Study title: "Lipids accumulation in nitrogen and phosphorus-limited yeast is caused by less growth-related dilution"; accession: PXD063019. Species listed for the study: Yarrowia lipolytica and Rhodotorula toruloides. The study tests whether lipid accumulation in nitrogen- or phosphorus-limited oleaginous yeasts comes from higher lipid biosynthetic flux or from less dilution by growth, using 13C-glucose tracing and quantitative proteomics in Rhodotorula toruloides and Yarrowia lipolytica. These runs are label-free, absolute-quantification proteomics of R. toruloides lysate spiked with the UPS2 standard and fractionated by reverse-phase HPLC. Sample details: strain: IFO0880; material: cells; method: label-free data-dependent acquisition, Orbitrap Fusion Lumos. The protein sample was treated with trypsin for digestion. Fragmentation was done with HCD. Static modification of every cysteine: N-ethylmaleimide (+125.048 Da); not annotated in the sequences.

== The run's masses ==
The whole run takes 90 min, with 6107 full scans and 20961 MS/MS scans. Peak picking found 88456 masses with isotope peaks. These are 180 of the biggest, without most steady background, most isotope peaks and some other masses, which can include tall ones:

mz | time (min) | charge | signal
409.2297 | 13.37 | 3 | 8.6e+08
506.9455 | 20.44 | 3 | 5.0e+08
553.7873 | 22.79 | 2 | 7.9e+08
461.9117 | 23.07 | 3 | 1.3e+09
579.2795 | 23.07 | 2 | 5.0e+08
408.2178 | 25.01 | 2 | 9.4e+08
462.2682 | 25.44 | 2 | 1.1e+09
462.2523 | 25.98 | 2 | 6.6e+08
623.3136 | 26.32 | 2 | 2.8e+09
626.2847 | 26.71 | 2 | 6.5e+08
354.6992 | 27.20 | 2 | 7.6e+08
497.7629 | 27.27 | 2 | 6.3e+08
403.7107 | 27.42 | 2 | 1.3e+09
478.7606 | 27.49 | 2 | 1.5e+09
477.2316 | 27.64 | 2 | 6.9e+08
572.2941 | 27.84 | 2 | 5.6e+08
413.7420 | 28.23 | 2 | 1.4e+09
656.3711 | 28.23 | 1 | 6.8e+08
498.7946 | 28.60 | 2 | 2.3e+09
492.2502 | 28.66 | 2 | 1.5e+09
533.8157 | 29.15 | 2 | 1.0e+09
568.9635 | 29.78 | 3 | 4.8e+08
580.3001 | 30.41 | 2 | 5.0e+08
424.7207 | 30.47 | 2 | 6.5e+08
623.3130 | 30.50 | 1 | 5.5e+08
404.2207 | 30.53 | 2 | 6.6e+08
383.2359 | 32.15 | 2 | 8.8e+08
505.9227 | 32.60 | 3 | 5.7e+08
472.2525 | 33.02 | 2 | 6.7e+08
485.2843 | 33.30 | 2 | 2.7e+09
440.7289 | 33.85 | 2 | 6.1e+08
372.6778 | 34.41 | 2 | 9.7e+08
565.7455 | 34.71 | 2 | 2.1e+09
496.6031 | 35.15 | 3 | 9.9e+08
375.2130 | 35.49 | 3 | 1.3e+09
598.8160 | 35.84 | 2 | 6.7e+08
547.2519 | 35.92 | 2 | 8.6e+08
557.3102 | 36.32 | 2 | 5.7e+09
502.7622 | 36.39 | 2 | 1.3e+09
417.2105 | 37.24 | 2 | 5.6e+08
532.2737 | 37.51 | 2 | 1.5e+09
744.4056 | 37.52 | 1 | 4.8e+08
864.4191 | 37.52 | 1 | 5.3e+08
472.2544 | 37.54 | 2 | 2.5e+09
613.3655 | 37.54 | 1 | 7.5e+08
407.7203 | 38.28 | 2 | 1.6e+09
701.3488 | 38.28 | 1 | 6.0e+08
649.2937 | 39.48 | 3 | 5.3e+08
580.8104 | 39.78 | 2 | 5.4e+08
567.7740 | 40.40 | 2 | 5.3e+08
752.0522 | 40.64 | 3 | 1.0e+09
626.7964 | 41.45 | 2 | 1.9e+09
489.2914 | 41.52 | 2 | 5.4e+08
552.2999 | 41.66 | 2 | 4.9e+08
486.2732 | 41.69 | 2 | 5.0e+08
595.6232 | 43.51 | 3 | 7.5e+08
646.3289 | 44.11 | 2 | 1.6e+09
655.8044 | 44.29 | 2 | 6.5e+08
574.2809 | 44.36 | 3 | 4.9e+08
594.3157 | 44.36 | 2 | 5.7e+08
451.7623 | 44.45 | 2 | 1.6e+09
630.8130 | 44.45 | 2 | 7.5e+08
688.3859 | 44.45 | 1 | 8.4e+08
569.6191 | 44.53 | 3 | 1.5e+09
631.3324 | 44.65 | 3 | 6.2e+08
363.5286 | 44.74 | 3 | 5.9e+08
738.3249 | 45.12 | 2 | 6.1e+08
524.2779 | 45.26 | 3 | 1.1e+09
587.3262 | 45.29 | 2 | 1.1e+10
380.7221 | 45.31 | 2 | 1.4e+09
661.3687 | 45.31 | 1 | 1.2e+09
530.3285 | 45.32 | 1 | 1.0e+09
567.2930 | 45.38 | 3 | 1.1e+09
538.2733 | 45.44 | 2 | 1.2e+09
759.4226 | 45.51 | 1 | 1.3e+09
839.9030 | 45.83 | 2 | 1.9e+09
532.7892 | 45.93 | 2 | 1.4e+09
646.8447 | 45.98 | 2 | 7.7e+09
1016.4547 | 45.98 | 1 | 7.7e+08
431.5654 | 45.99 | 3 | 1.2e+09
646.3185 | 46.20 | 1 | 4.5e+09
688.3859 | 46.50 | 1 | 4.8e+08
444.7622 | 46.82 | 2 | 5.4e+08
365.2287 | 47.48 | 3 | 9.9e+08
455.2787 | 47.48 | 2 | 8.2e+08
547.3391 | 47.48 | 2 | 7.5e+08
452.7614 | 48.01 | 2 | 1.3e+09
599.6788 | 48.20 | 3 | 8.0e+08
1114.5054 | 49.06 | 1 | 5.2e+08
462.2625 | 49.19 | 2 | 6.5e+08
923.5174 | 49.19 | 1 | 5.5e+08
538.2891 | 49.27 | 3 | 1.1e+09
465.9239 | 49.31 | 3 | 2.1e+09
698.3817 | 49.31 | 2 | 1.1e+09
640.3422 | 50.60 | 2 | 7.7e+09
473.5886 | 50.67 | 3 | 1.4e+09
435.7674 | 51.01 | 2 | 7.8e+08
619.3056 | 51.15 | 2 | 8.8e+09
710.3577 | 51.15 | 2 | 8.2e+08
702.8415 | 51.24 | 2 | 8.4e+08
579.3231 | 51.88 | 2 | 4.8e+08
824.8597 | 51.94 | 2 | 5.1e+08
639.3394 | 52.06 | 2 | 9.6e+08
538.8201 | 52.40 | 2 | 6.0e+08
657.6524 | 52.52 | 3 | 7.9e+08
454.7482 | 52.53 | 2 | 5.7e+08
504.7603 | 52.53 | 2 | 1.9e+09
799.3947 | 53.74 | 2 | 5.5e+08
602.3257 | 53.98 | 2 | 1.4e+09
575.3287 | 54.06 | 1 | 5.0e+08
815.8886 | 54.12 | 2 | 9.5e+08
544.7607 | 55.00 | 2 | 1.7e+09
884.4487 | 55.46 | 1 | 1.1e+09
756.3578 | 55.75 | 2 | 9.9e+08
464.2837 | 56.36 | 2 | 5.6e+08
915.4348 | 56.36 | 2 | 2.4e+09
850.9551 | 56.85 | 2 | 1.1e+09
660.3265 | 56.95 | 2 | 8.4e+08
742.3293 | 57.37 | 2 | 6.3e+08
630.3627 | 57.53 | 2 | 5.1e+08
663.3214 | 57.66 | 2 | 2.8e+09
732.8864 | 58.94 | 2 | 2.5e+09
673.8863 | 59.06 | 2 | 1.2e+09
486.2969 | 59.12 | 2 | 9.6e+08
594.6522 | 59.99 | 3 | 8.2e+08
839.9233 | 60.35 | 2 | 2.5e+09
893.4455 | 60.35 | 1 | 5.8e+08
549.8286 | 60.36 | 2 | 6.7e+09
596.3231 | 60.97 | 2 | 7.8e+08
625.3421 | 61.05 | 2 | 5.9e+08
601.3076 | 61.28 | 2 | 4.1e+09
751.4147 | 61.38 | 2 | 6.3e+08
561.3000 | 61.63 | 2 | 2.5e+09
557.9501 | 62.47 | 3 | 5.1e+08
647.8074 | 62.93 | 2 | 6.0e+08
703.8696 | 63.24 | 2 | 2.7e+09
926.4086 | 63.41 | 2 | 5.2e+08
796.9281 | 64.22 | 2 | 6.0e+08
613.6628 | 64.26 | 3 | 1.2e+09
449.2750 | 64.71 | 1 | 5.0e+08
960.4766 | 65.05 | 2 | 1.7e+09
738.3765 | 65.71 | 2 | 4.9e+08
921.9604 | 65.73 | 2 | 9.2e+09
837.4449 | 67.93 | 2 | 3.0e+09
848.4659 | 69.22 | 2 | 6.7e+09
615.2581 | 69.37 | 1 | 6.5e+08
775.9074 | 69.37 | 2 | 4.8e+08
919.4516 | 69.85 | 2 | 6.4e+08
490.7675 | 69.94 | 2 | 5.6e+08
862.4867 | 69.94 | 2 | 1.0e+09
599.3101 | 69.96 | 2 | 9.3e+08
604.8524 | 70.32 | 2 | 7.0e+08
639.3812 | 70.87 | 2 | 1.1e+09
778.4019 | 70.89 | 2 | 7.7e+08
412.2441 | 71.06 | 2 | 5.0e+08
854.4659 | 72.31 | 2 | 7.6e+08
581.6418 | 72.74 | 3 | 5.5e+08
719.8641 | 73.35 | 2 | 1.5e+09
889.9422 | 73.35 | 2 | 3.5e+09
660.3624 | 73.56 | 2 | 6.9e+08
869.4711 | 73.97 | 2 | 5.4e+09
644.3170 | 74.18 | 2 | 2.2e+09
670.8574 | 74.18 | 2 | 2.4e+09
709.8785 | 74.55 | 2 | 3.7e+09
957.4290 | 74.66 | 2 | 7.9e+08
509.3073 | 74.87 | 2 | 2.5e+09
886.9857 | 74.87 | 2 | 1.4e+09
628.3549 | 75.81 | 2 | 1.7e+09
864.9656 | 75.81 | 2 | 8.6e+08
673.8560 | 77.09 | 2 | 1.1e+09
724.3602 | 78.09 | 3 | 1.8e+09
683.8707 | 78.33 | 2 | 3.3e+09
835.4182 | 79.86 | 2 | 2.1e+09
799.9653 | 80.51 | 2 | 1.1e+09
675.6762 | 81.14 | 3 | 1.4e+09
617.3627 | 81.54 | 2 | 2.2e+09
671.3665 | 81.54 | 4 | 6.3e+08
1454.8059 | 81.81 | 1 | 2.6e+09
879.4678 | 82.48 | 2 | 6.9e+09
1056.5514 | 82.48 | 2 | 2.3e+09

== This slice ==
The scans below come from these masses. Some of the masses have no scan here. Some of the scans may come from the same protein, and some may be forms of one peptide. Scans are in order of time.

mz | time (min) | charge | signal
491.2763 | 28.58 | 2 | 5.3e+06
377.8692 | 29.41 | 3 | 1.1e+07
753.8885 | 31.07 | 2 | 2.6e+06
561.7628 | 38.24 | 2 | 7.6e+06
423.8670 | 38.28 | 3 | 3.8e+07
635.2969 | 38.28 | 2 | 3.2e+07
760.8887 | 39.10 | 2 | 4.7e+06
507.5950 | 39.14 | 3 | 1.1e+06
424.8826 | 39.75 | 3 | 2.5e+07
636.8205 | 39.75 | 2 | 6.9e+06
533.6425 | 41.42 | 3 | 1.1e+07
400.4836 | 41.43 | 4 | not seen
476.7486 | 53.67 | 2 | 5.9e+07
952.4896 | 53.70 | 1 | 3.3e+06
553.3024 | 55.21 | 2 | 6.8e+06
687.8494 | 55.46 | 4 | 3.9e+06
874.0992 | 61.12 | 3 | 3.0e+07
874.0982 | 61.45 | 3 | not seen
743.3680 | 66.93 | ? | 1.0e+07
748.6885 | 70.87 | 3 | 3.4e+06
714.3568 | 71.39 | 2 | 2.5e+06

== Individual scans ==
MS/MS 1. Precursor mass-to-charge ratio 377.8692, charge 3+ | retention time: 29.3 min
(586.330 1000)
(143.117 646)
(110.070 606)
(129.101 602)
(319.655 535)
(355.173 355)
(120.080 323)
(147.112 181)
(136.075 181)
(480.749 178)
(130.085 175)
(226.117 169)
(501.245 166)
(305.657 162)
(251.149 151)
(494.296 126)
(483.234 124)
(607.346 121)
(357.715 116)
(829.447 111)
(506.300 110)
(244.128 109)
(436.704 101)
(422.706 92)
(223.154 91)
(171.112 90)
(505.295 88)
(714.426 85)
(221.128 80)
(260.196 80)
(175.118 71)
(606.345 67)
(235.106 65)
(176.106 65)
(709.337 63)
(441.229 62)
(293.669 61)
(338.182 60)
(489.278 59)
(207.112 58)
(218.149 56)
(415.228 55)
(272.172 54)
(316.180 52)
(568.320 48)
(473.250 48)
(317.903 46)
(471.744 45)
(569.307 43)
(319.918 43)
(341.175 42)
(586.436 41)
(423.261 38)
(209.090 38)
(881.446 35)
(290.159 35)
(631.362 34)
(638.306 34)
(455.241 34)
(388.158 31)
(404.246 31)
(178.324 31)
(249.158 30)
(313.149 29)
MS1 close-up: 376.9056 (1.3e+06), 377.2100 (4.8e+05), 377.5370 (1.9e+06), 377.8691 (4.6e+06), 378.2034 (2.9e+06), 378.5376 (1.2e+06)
Fragment matches:
y1 +K	147.112
y2 +L	260.196
y3 +Y	423.261
y4 +A	494.296
y5 +H	631.362
y5(2+)	316.180
y7 +SY	881.446
y7(2+)	441.229
b2 +HL	251.149
b3 +S	338.182
b4 +Y	501.245
b5 +H	638.306
b5(2+)	319.655
b6 +A	709.337
b6(2+)	355.173
b7(2+) +Y	436.704
y1-18	129.101
y1-17	130.085
b4-18	483.234
a2	223.154
a4	473.250
int(SYH)	388.158
immonium H	110.070
immonium Y	136.075
Peptide: HLSYHAYLK [99%]
From: Nuclear protein localization protein 4 (FGENESH: predicted gene_5.333, A0A0K3CED4)
Probable second peptide in the scan: GLMDKPTNVR (3+, m/z 377.54): b2 171.112, y1 175.118, y4 489.278, y5 586.330, y6 714.426, y7 829.447

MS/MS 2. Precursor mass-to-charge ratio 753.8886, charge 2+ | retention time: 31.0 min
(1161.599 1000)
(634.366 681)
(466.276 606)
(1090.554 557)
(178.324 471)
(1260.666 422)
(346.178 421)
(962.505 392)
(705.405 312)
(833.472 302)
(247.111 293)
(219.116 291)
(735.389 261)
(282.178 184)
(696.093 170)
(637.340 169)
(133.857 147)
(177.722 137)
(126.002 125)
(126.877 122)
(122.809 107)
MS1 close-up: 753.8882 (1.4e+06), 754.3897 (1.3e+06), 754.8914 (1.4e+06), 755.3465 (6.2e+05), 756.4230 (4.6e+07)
Fragment matches:
y4	466.276
y6 +PA	634.366
y7 +A	705.405
y8 +Q	833.472
y9 +E	962.505
y10 +Q	1090.554
y11 +A	1161.599
y12 +V	1260.666
b2 +M[Oxidation]V	247.111
b3 +V	346.178
a2	219.116
Peptide: M[Oxidation]VVAQEQAPAPPPR [99%]
From: Nuclear protein localization protein 4 (FGENESH: predicted gene_5.333, A0A0K3CED4)

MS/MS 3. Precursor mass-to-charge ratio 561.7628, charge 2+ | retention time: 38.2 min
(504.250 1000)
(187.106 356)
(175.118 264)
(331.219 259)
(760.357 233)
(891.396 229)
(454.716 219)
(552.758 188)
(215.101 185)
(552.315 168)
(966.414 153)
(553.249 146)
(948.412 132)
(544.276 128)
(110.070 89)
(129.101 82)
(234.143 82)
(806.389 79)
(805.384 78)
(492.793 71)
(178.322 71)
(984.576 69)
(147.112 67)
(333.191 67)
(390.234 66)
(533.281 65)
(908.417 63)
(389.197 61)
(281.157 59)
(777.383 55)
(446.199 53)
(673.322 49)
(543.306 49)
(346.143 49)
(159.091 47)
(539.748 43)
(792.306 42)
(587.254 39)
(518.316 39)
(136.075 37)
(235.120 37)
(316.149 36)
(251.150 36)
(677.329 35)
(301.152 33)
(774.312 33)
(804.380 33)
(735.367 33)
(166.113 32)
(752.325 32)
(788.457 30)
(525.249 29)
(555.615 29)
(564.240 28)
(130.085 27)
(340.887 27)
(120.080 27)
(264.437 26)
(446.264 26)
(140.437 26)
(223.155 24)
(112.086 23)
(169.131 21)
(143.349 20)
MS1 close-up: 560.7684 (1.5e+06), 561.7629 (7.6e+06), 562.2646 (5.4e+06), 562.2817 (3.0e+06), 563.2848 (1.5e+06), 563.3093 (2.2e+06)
Fragment matches:
y1 +R	175.118
y2 +R	331.219
y4(2+) +TE	281.157
y6 +SE	777.383
y6(2+)	389.197
y7 +M	908.417
y7(2+)	454.716
y8(2+) +V	504.250
b2 +DV	215.101
b3 +M	346.143
b7	792.306
b8 +R	948.412
y4-18	543.306
y4-17	544.276
y5-17	673.322
y6-17	760.357
y7-17	891.396
y7-17(2+)	446.199
a2	187.106
precursor-18(2+)	552.758
precursor-17(2+)	553.249
immonium R-17	112.086
Peptide: DVMSETERR [99%]
From: Protein SEY1 (SEY1, A0A2S9ZWW7)

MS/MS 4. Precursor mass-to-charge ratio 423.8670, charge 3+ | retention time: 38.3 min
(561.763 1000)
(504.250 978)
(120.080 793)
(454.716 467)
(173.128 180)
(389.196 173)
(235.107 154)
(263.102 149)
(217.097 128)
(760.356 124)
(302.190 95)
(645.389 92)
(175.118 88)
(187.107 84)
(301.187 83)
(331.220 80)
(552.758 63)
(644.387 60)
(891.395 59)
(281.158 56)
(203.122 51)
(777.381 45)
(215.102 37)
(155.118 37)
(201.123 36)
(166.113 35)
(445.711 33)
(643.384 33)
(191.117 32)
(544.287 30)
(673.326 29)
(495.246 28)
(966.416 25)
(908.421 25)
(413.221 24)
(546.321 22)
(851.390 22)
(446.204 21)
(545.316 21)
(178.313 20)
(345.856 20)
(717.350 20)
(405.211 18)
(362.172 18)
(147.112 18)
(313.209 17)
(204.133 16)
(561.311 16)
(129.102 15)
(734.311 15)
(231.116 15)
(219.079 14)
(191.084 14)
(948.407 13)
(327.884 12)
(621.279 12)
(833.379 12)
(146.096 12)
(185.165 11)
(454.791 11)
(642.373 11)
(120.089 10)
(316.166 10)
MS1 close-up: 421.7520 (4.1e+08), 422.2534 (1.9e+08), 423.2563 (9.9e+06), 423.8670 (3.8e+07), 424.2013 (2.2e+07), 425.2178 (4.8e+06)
Against scan 3, this peptide measures about 147.07 Da heavier. Recurring here: that scan's y1, y2, y4(2+), y6, y6(2+), y7, y7(2+) and y8(2+). Moved by the same mass: scan 3's b2 to 362.172 (b3 here).
Fragment matches:
y1 +R	175.118
y2 +R	331.220
y2(2+)	166.113
y4 +TE	561.311
y4(2+)	281.158
y6 +SE	777.381
y6(2+)	389.196
y7 +M	908.421
y7(2+)	454.716
y8(2+) +V	504.250
y9(2+) +D	561.763
b2 +FD	263.102
b3 +V	362.172
y2-18	313.209
y4-17	544.287
y5-17	673.326
y6-17	760.356
y7-17	891.395
y7-18(2+)	445.711
y7-17(2+)	446.204
y8-18(2+)	495.246
y9-18(2+)	552.758
a2	235.107
int(DV-28)	187.107
int(MS-28)	191.084
int(VM-28)	203.122
int(DV)	215.102
int(MS)	219.079
int(VM)	231.116
immonium F	120.080
Peptide: FDVMSETERR [99%]
From: Protein SEY1 (SEY1, A0A2S9ZWW7)

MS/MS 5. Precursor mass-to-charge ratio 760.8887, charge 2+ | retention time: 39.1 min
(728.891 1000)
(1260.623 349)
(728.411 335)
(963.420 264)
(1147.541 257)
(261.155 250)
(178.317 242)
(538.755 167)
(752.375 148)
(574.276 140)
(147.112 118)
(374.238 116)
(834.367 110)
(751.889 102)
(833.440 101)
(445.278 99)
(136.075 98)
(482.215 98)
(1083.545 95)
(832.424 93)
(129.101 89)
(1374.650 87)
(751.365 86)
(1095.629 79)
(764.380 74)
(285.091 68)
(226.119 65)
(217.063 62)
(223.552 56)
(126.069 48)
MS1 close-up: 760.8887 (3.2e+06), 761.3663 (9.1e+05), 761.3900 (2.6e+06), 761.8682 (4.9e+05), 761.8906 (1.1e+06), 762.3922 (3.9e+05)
Fragment matches:
y1 +K	147.112
y2 +N	261.155
y3 +L	374.238
y4 +A	445.278
b7	834.367
b8 +E	963.420
b8(2+)	482.215
b9(2+) +L	538.755
b10 +A	1147.541
b10(2+)	574.276
b11 +L	1260.623
b12 +N	1374.650
y1-18	129.101
b10-64	1083.545
precursor-64(2+)	728.891
precursor-18(2+)	751.889
precursor-17(2+)	752.375
Peptide: RQM[Oxidation]SDTVELALNK [99%]
From: Protein SEY1 (SEY1, A0A2S9ZWW7)

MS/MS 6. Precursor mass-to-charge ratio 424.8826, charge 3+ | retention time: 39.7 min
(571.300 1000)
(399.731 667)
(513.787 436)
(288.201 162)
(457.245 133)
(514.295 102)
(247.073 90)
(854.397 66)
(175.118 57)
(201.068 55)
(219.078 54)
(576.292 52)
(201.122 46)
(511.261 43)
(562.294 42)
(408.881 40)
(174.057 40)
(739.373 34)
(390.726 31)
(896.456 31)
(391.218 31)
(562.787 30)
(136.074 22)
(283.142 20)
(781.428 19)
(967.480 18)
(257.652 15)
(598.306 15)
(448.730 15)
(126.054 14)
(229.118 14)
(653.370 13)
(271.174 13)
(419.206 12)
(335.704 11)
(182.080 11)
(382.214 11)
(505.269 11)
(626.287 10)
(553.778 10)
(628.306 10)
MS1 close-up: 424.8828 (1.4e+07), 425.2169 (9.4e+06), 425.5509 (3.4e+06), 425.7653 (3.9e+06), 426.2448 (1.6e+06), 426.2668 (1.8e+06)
Fragment matches:
y1 +R	175.118
y2 +L	288.201
y4 +PE	514.295
y4(2+)	257.652
y5(2+) +R	335.704
y6(2+) +Q	399.731
y7(2+) +D	457.245
y8(2+) +L	513.787
y9(2+) +D	571.300
b2 +MD	247.073
y2-17	271.174
y5-17	653.370
y6-17	781.428
y6-18(2+)	390.726
y6-17(2+)	391.218
y7-17	896.456
y7-17(2+)	448.730
y8-17(2+)	505.269
y9-18(2+)	562.294
y9-17(2+)	562.787
a2	219.078
precursor-17(3+)	419.206
int(DL-28)	201.122
int(DL)	229.118
int(QRPE)	511.261
Peptide: MDLDQRPELR [99%]
From: Protein transporter SEC24 (FGENESH: predicted gene_9.105, A0A0K3CIY3)

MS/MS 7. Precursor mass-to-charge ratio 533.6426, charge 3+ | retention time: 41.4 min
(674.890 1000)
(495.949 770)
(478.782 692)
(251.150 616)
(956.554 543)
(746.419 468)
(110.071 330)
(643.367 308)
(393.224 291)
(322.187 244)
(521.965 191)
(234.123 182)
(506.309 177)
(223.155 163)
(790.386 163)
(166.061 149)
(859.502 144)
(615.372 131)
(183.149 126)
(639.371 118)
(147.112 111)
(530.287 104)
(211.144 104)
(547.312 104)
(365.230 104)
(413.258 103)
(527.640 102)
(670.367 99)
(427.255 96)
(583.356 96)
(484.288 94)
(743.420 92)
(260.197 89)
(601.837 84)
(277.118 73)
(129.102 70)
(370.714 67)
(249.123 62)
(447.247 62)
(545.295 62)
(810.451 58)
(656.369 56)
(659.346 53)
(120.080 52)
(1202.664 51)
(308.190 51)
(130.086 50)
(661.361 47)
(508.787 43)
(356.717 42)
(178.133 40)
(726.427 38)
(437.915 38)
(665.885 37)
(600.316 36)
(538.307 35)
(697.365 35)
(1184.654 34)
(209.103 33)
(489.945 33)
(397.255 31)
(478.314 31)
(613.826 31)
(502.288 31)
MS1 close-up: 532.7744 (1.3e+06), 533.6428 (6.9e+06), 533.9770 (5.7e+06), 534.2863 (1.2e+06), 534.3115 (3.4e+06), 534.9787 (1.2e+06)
Fragment matches:
y1 +K	147.112
y2 +L	260.197
y3 +H	397.255
y4 +S	484.288
y5 +V	583.356
y6 +Y	746.419
y7 +L	859.502
y8 +P	956.554
y8(2+)	478.782
y9(2+) +H	547.312
y11(2+) +AL	639.371
y12(2+) +A	674.890
y13(2+) +H	743.420
y13(3+)	495.949
b2 +LH	251.150
b3 +A	322.187
b4 +A	393.224
b5 +L	506.309
b6 +H	643.367
b7(2+) +P	370.714
b8(2+) +L	427.255
b9(2+) +Y	508.787
b11 +VS	1202.664
b11(2+)	601.837
b12(2+) +H	670.367
y1-18	129.102
y1-17	130.086
y9-18(2+)	538.307
y12-18(2+)	665.885
b11-18	1184.654
b12-18(2+)	661.361
a2	223.155
a4	365.230
a5	478.314
a6	615.372
precursor-18(3+)	527.640
int(PL-28)	183.149
int(HA)	209.103
int(PL)	211.144
int(PLYVSH)	697.365
immonium H	110.071
Peptide: LHAALHPLYVSHLK [99%]
From: Protein SEY1 (SEY1, A0A2S9ZWW7)

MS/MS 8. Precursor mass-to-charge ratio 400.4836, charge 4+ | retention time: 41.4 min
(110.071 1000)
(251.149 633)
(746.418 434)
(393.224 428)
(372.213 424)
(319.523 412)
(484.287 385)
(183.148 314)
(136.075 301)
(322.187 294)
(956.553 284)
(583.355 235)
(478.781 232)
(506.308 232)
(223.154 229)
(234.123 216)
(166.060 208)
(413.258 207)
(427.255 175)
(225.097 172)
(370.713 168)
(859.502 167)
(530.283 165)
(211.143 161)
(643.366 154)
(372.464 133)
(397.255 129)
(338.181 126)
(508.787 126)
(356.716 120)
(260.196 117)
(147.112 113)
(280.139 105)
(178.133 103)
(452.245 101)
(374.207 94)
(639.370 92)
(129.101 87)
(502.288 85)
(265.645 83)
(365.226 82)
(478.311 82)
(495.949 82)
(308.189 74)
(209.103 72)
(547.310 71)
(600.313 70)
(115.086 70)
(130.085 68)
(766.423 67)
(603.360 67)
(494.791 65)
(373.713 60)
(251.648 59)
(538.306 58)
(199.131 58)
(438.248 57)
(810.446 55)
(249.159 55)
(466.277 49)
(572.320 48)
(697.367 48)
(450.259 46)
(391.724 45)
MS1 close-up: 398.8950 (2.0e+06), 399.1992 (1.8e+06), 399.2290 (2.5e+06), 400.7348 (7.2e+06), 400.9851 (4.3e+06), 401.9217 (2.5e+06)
Same neutral mass as scan 7, at another charge and at about the same time. Recurring here: scan 7's y5, y6, y7, y8, y8(2+), y9(2+), y11(2+) and y13(3+).
Fragment matches:
y1 +K	147.112
y2 +L	260.196
y3 +H	397.255
y3(2+)	199.131
y4 +S	484.287
y5 +V	583.355
y6 +Y	746.418
y6(2+)	373.713
y7 +L	859.502
y8 +P	956.553
y8(2+)	478.781
y8(3+)	319.523
y9(2+) +H	547.310
y11(2+) +AL	639.370
y12(3+) +A	450.259
y13(3+) +H	495.949
y13(4+)	372.213
b2 +LH	251.149
b3 +A	322.187
b4 +A	393.224
b5 +L	506.308
b6 +H	643.366
b7(2+) +P	370.713
b8(2+) +L	427.255
b9(2+) +Y	508.787
y1-18	129.101
y1-17	130.085
y4-18	466.277
y9-18(2+)	538.306
a2	223.154
a4	365.226
a5	478.311
int(PL-28)	183.148
int(HA)	209.103
int(PL)	211.143
int(SH)	225.097
int(HAA)	280.139
int(SHL)	338.181
int(PLY)	374.207
int(PLYVSH)	697.367
immonium H	110.071
immonium Y	136.075
y13(4+) M+1	372.464
Peptide: LHAALHPLYVSHLK [99%]
From: Protein SEY1 (SEY1, A0A2S9ZWW7)

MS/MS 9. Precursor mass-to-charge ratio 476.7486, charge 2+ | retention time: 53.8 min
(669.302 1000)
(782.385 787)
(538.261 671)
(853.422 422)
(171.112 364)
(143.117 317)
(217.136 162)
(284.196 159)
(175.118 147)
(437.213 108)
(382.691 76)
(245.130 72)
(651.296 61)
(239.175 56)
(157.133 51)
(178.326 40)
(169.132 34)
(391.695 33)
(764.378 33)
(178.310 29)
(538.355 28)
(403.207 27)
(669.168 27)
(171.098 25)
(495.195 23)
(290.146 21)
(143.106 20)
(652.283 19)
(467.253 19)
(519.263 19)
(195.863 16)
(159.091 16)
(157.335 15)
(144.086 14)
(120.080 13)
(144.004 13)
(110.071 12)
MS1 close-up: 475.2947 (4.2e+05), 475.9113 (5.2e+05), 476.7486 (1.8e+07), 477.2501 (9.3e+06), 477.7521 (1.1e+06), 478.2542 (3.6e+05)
Fragment matches:
y1 +R	175.118
y2 +D	290.146
y3 +F	437.213
y4 +T	538.261
y5 +M	669.302
y6 +I	782.385
y6(2+)	391.695
y7 +A	853.422
b2 +VA	171.112
b3 +I	284.196
y5-18	651.296
y6-18	764.378
y6-18(2+)	382.691
a2	143.117
int(IM-28)	217.136
int(IM)	245.130
immonium F	120.080
Peptide: VAIMTFDR [99%]
From: Protein transporter SEC24 (FGENESH: predicted gene_9.105, A0A0K3CIY3)

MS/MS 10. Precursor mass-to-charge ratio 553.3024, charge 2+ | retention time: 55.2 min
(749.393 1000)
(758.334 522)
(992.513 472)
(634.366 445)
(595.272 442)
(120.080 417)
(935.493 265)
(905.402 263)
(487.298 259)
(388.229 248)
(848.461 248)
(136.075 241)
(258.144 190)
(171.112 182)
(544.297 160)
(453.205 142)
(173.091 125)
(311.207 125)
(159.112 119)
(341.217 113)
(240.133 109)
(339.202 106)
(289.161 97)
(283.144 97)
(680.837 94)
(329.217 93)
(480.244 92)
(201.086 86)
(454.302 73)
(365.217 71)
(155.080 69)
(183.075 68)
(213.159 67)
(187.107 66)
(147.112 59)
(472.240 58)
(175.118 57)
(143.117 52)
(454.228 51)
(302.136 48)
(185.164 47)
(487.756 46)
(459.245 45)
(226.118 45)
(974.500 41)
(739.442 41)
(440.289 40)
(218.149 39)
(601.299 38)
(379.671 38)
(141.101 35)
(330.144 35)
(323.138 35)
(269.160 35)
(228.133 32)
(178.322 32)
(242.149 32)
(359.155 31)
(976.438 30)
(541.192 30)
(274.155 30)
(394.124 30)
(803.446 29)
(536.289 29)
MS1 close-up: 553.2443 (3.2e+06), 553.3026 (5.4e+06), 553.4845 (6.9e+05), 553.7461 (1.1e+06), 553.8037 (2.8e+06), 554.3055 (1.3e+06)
Fragment matches:
y1 +R	175.118
y2 +N	289.161
y3 +V	388.229
y4 +V	487.298
y5 +F	634.366
y6 +D	749.393
y7 +V	848.461
y8 +S	935.493
y9 +G	992.513
b2 +LG	171.112
b3 +S	258.144
b5 +VD	472.240
y8-18(2+)	459.245
y9-18	974.500
y9-18(2+)	487.756
b3-18	240.133
b4-18	339.202
b5-18	454.228
b6-18	601.299
a2	143.117
precursor-18(2+)	544.297
int(SV-28)	159.112
int(SV)	187.107
int(SVD)	302.136
int(GSVD)	359.155
immonium F	120.080
Peptide: LGSVDFVVNR [99%]
From: Protein transporter SEC24 (FGENESH: predicted gene_9.105, A0A0K3CIY3)
Probable second peptide in the scan: EAFYDDFAK (2+, m/z 553.24): y1 147.112, b2 201.086, y2 218.149, y3 365.217, y4 480.244, y5 595.272, y6 758.334, y7 905.402, y8 976.438

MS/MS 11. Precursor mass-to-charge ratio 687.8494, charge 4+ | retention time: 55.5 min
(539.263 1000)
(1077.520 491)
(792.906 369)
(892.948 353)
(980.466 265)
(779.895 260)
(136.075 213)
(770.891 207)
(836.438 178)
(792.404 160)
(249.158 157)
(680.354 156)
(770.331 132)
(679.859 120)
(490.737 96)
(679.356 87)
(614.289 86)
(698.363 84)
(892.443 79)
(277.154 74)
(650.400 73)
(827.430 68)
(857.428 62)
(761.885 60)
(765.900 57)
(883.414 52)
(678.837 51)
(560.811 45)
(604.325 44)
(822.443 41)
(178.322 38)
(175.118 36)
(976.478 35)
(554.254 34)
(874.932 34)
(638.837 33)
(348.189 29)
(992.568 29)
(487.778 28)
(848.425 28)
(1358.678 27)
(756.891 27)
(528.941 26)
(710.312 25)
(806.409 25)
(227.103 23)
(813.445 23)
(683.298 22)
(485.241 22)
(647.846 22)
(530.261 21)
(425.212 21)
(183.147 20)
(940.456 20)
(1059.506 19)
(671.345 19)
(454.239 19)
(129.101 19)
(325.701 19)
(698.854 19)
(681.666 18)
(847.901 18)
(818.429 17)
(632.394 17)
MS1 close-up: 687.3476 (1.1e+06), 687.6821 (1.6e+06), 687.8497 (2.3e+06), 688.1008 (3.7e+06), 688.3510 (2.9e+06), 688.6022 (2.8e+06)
Fragment matches:
y1 +R	175.118
y3 +SY	425.212
y4 +E	554.254
y5 +E	683.298
y6 +S	770.331
y7 +L	883.414
y8 +P	980.466
y8(2+)	490.737
y9 +P	1077.520
y9(2+)	539.263
b6	650.400
b6(2+)	325.701
b11(2+)	560.811
b12(2+) +S	604.325
b13(2+) +S	647.846
b14(2+) +T	698.363
b15(2+) +Y	779.895
b16(2+) +I	836.438
y9-18	1059.506
y9-18(2+)	530.261
b6-18	632.394
b10-18(2+)	487.778
b13-18(2+)	638.837
b15-18(2+)	770.891
b16-18(2+)	827.430
int(YI-28)	249.158
int(YI)	277.154
immonium Y	136.075
Peptide: KLHASIPSSAQSSTYIPPLSEESYR [99%]
From: Nuclear protein localization protein 4 (FGENESH: predicted gene_5.333, A0A0K3CED4)

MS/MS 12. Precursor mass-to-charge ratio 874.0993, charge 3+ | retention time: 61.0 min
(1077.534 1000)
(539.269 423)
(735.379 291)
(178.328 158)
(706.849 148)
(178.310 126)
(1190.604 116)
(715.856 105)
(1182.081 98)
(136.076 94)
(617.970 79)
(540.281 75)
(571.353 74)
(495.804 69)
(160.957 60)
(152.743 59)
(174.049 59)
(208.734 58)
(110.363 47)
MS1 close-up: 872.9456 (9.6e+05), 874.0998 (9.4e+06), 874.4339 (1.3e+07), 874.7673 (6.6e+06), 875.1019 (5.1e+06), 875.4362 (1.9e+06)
Against scan 11, the neutral mass is about 128.09 Da lighter. Shared peaks include scan 11's y9 and y9(2+). Shifted by that mass, divided by the ion's charge: that scan's b12(2+) to 540.281 (b11(2+) here), b15(2+) to 715.856 (b14(2+) here).
Fragment matches:
y9	1077.534
y9(2+)	539.269
y10 +I	1190.604
b11(2+)	540.281
b14(2+) +STY	715.856
b14-18(2+)	706.849
immonium Y	136.076
Peptide: LHASIPSSAQSSTYIPPLSEESYR [60%]; else other [40%]
From: Nuclear protein localization protein 4 (FGENESH: predicted gene_5.333, A0A0K3CED4), if the peptide is right

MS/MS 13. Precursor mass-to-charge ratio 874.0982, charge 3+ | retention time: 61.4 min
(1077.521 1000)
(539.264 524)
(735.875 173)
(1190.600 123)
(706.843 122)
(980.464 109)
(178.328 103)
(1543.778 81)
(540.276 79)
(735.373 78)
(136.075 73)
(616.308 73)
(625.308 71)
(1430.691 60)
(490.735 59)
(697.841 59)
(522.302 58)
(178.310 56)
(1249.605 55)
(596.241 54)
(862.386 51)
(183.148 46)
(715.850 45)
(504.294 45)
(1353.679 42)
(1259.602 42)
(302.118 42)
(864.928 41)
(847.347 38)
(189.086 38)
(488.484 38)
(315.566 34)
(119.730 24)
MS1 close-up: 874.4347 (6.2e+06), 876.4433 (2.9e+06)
Relative to scan 11, this peptide measures about 128.10 Da lighter. Recurring here: that scan's y8, y8(2+), y9 and y9(2+). Shifted by that mass, divided by the ion's charge: that scan's b6 to 522.302 (b5 here), b12(2+) to 540.276 (b11(2+) here), b15(2+) to 715.850 (b14(2+) here).
Fragment matches:
y8	980.464
y8(2+)	490.735
y9 +P	1077.521
y9(2+)	539.264
y10 +I	1190.600
y11 +Y	1353.679
b5	522.302
b11(2+)	540.276
b14 +STY	1430.691
b14(2+)	715.850
b15 +I	1543.778
b5-18	504.294
b13-18	1249.605
b13-18(2+)	625.308
b14-18(2+)	706.843
int(ST)	189.086
immonium Y	136.075
Peptide: LHASIPSSAQSSTYIPPLSEESYR [90%]
From: Nuclear protein localization protein 4 (FGENESH: predicted gene_5.333, A0A0K3CED4)

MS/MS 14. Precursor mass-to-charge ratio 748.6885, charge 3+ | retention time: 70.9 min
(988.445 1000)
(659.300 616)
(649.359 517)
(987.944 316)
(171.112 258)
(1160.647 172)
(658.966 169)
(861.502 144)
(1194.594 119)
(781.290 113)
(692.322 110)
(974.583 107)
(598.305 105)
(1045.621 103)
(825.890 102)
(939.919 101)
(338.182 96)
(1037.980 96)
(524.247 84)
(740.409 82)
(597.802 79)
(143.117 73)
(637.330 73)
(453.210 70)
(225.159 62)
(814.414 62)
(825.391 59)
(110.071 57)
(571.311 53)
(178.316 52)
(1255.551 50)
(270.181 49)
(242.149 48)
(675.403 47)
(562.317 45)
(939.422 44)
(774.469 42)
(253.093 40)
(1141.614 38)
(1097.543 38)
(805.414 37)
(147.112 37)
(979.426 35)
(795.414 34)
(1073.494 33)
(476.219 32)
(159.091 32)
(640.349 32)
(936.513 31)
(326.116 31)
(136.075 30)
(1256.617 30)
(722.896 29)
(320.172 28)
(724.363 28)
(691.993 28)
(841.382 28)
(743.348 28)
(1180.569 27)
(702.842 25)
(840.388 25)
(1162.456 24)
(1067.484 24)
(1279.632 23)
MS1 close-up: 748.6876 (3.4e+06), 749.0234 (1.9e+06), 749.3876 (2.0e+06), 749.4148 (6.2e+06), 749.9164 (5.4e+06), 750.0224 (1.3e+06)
Fragment matches:
y1 +K	147.112
y3 +CT	476.219
y7	814.414
y9 +PW	1097.543
y10 +P	1194.594
y10(2+)	597.802
y15(2+)	825.391
y16(2+) +C	939.422
y17(2+) +P	987.944
y17(3+)	658.966
y18(3+) +V	691.993
b2 +VA	171.112
b3 +V	270.181
y17-17(2+)	979.426
a2	143.117
int(AGI)	242.149
immonium H	110.071
immonium W	159.091
y10(2+) M+1	598.305
y15(2+) M+1	825.890
Peptide: VAVPCSSGSHPPWPAGICTK [90%]
From: Nuclear protein localization protein 4 (FGENESH: predicted gene_5.333, A0A0K3CED4)
Probable second peptide in the scan: SLHDALSVLSQTVK (2+, m/z 749.42): b3 338.182, b4 453.210, b5 524.247, y5 562.317, b6 637.330, y6 675.403, b7 724.363, y7 774.469, y8 861.502, b9 936.513, y9 974.583, y10 1045.621, y11 1160.647

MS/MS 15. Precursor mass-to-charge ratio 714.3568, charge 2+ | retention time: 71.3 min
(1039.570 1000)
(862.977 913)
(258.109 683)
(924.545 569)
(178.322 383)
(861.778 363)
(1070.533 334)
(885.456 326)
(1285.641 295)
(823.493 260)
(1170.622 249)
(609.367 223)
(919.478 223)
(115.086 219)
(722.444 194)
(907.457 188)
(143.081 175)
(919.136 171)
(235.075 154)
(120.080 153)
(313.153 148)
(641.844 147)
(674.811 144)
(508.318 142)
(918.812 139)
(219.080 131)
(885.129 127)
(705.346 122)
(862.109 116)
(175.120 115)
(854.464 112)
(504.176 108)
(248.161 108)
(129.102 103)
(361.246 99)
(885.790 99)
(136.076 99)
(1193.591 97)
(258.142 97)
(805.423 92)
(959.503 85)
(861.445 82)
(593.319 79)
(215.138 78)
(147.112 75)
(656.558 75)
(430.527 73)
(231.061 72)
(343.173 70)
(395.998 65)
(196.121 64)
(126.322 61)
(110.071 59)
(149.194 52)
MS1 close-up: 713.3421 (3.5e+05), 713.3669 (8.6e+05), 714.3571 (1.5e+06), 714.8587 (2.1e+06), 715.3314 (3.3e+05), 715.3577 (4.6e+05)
Fragment matches:
y1 +K	147.112
y2 +T	248.161
y3 +L	361.246
y4 +F	508.318
y5 +T	609.367
y6 +I	722.444
y7 +T	823.493
y8 +T	924.545
y9 +D	1039.570
y10 +M	1170.622
y11 +D	1285.641
b2 +AA	143.081
b3 +D	258.109
b5 +MD	504.176
y1-18	129.102
a2	115.086
precursor-18(2+)	705.346
int(TI)	215.138
immonium F	120.080
Peptide: AADMDTTITFLTK [99%]
From: Protein transporter SEC24 (FGENESH: predicted gene_9.105, A0A0K3CIY3)

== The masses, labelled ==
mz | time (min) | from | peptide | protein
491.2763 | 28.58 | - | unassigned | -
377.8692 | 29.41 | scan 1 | HLSYHAYLK | Nuclear protein localization protein 4 (A0A0K3CED4)
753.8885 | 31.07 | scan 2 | M[Oxidation]VVAQEQAPAPPPR | Nuclear protein localization protein 4 (A0A0K3CED4)
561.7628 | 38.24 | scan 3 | DVMSETERR | SEY1
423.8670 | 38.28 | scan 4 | FDVMSETERR | SEY1
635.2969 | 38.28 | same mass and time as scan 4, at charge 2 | FDVMSETERR | SEY1
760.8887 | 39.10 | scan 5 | RQM[Oxidation]SDTVELALNK | SEY1
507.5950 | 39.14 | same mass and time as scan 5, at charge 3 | RQM[Oxidation]SDTVELALNK | SEY1
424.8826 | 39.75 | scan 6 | MDLDQRPELR | Protein transporter SEC24 (A0A0K3CIY3)
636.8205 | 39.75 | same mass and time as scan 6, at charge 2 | MDLDQRPELR | Protein transporter SEC24 (A0A0K3CIY3)
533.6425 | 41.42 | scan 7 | LHAALHPLYVSHLK | SEY1
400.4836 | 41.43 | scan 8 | LHAALHPLYVSHLK | SEY1
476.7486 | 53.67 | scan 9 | VAIMTFDR | Protein transporter SEC24 (A0A0K3CIY3)
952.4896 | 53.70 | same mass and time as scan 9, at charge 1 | VAIMTFDR | Protein transporter SEC24 (A0A0K3CIY3)
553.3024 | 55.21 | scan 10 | LGSVDFVVNR | Protein transporter SEC24 (A0A0K3CIY3)
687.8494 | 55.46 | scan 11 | KLHASIPSSAQSSTYIPPLSEESYR | Nuclear protein localization protein 4 (A0A0K3CED4)
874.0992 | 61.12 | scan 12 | LHASIPSSAQSSTYIPPLSEESYR (uncertain) | Nuclear protein localization protein 4 (A0A0K3CED4), if the peptide is right
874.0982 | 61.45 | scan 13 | LHASIPSSAQSSTYIPPLSEESYR | Nuclear protein localization protein 4 (A0A0K3CED4)
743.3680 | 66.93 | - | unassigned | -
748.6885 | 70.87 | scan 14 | VAVPCSSGSHPPWPAGICTK | Nuclear protein localization protein 4 (A0A0K3CED4)
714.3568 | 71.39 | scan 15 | AADMDTTITFLTK | Protein transporter SEC24 (A0A0K3CIY3)

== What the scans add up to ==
- Scans 1, 2, 11, 13 and 14: 5 peptides of Nuclear protein localization protein 4 (FGENESH: predicted gene_5.333, A0A0K3CED4). These scans cover residues 202-255 and 648-661 of its 745 residues. Scan 12 may belong here too.
- Scans 3, 4, 5, 7 and 8: 4 peptides of Protein SEY1 (SEY1, A0A2S9ZWW7). These scans cover residues 121-130, 429-442 and 534-546 of its 851 residues.
- Scans 6, 9, 10 and 15: 4 peptides of Protein transporter SEC24 (FGENESH: predicted gene_9.105, A0A0K3CIY3). These scans cover residues 371-390, 466-473 and 757-769 of its 1034 residues.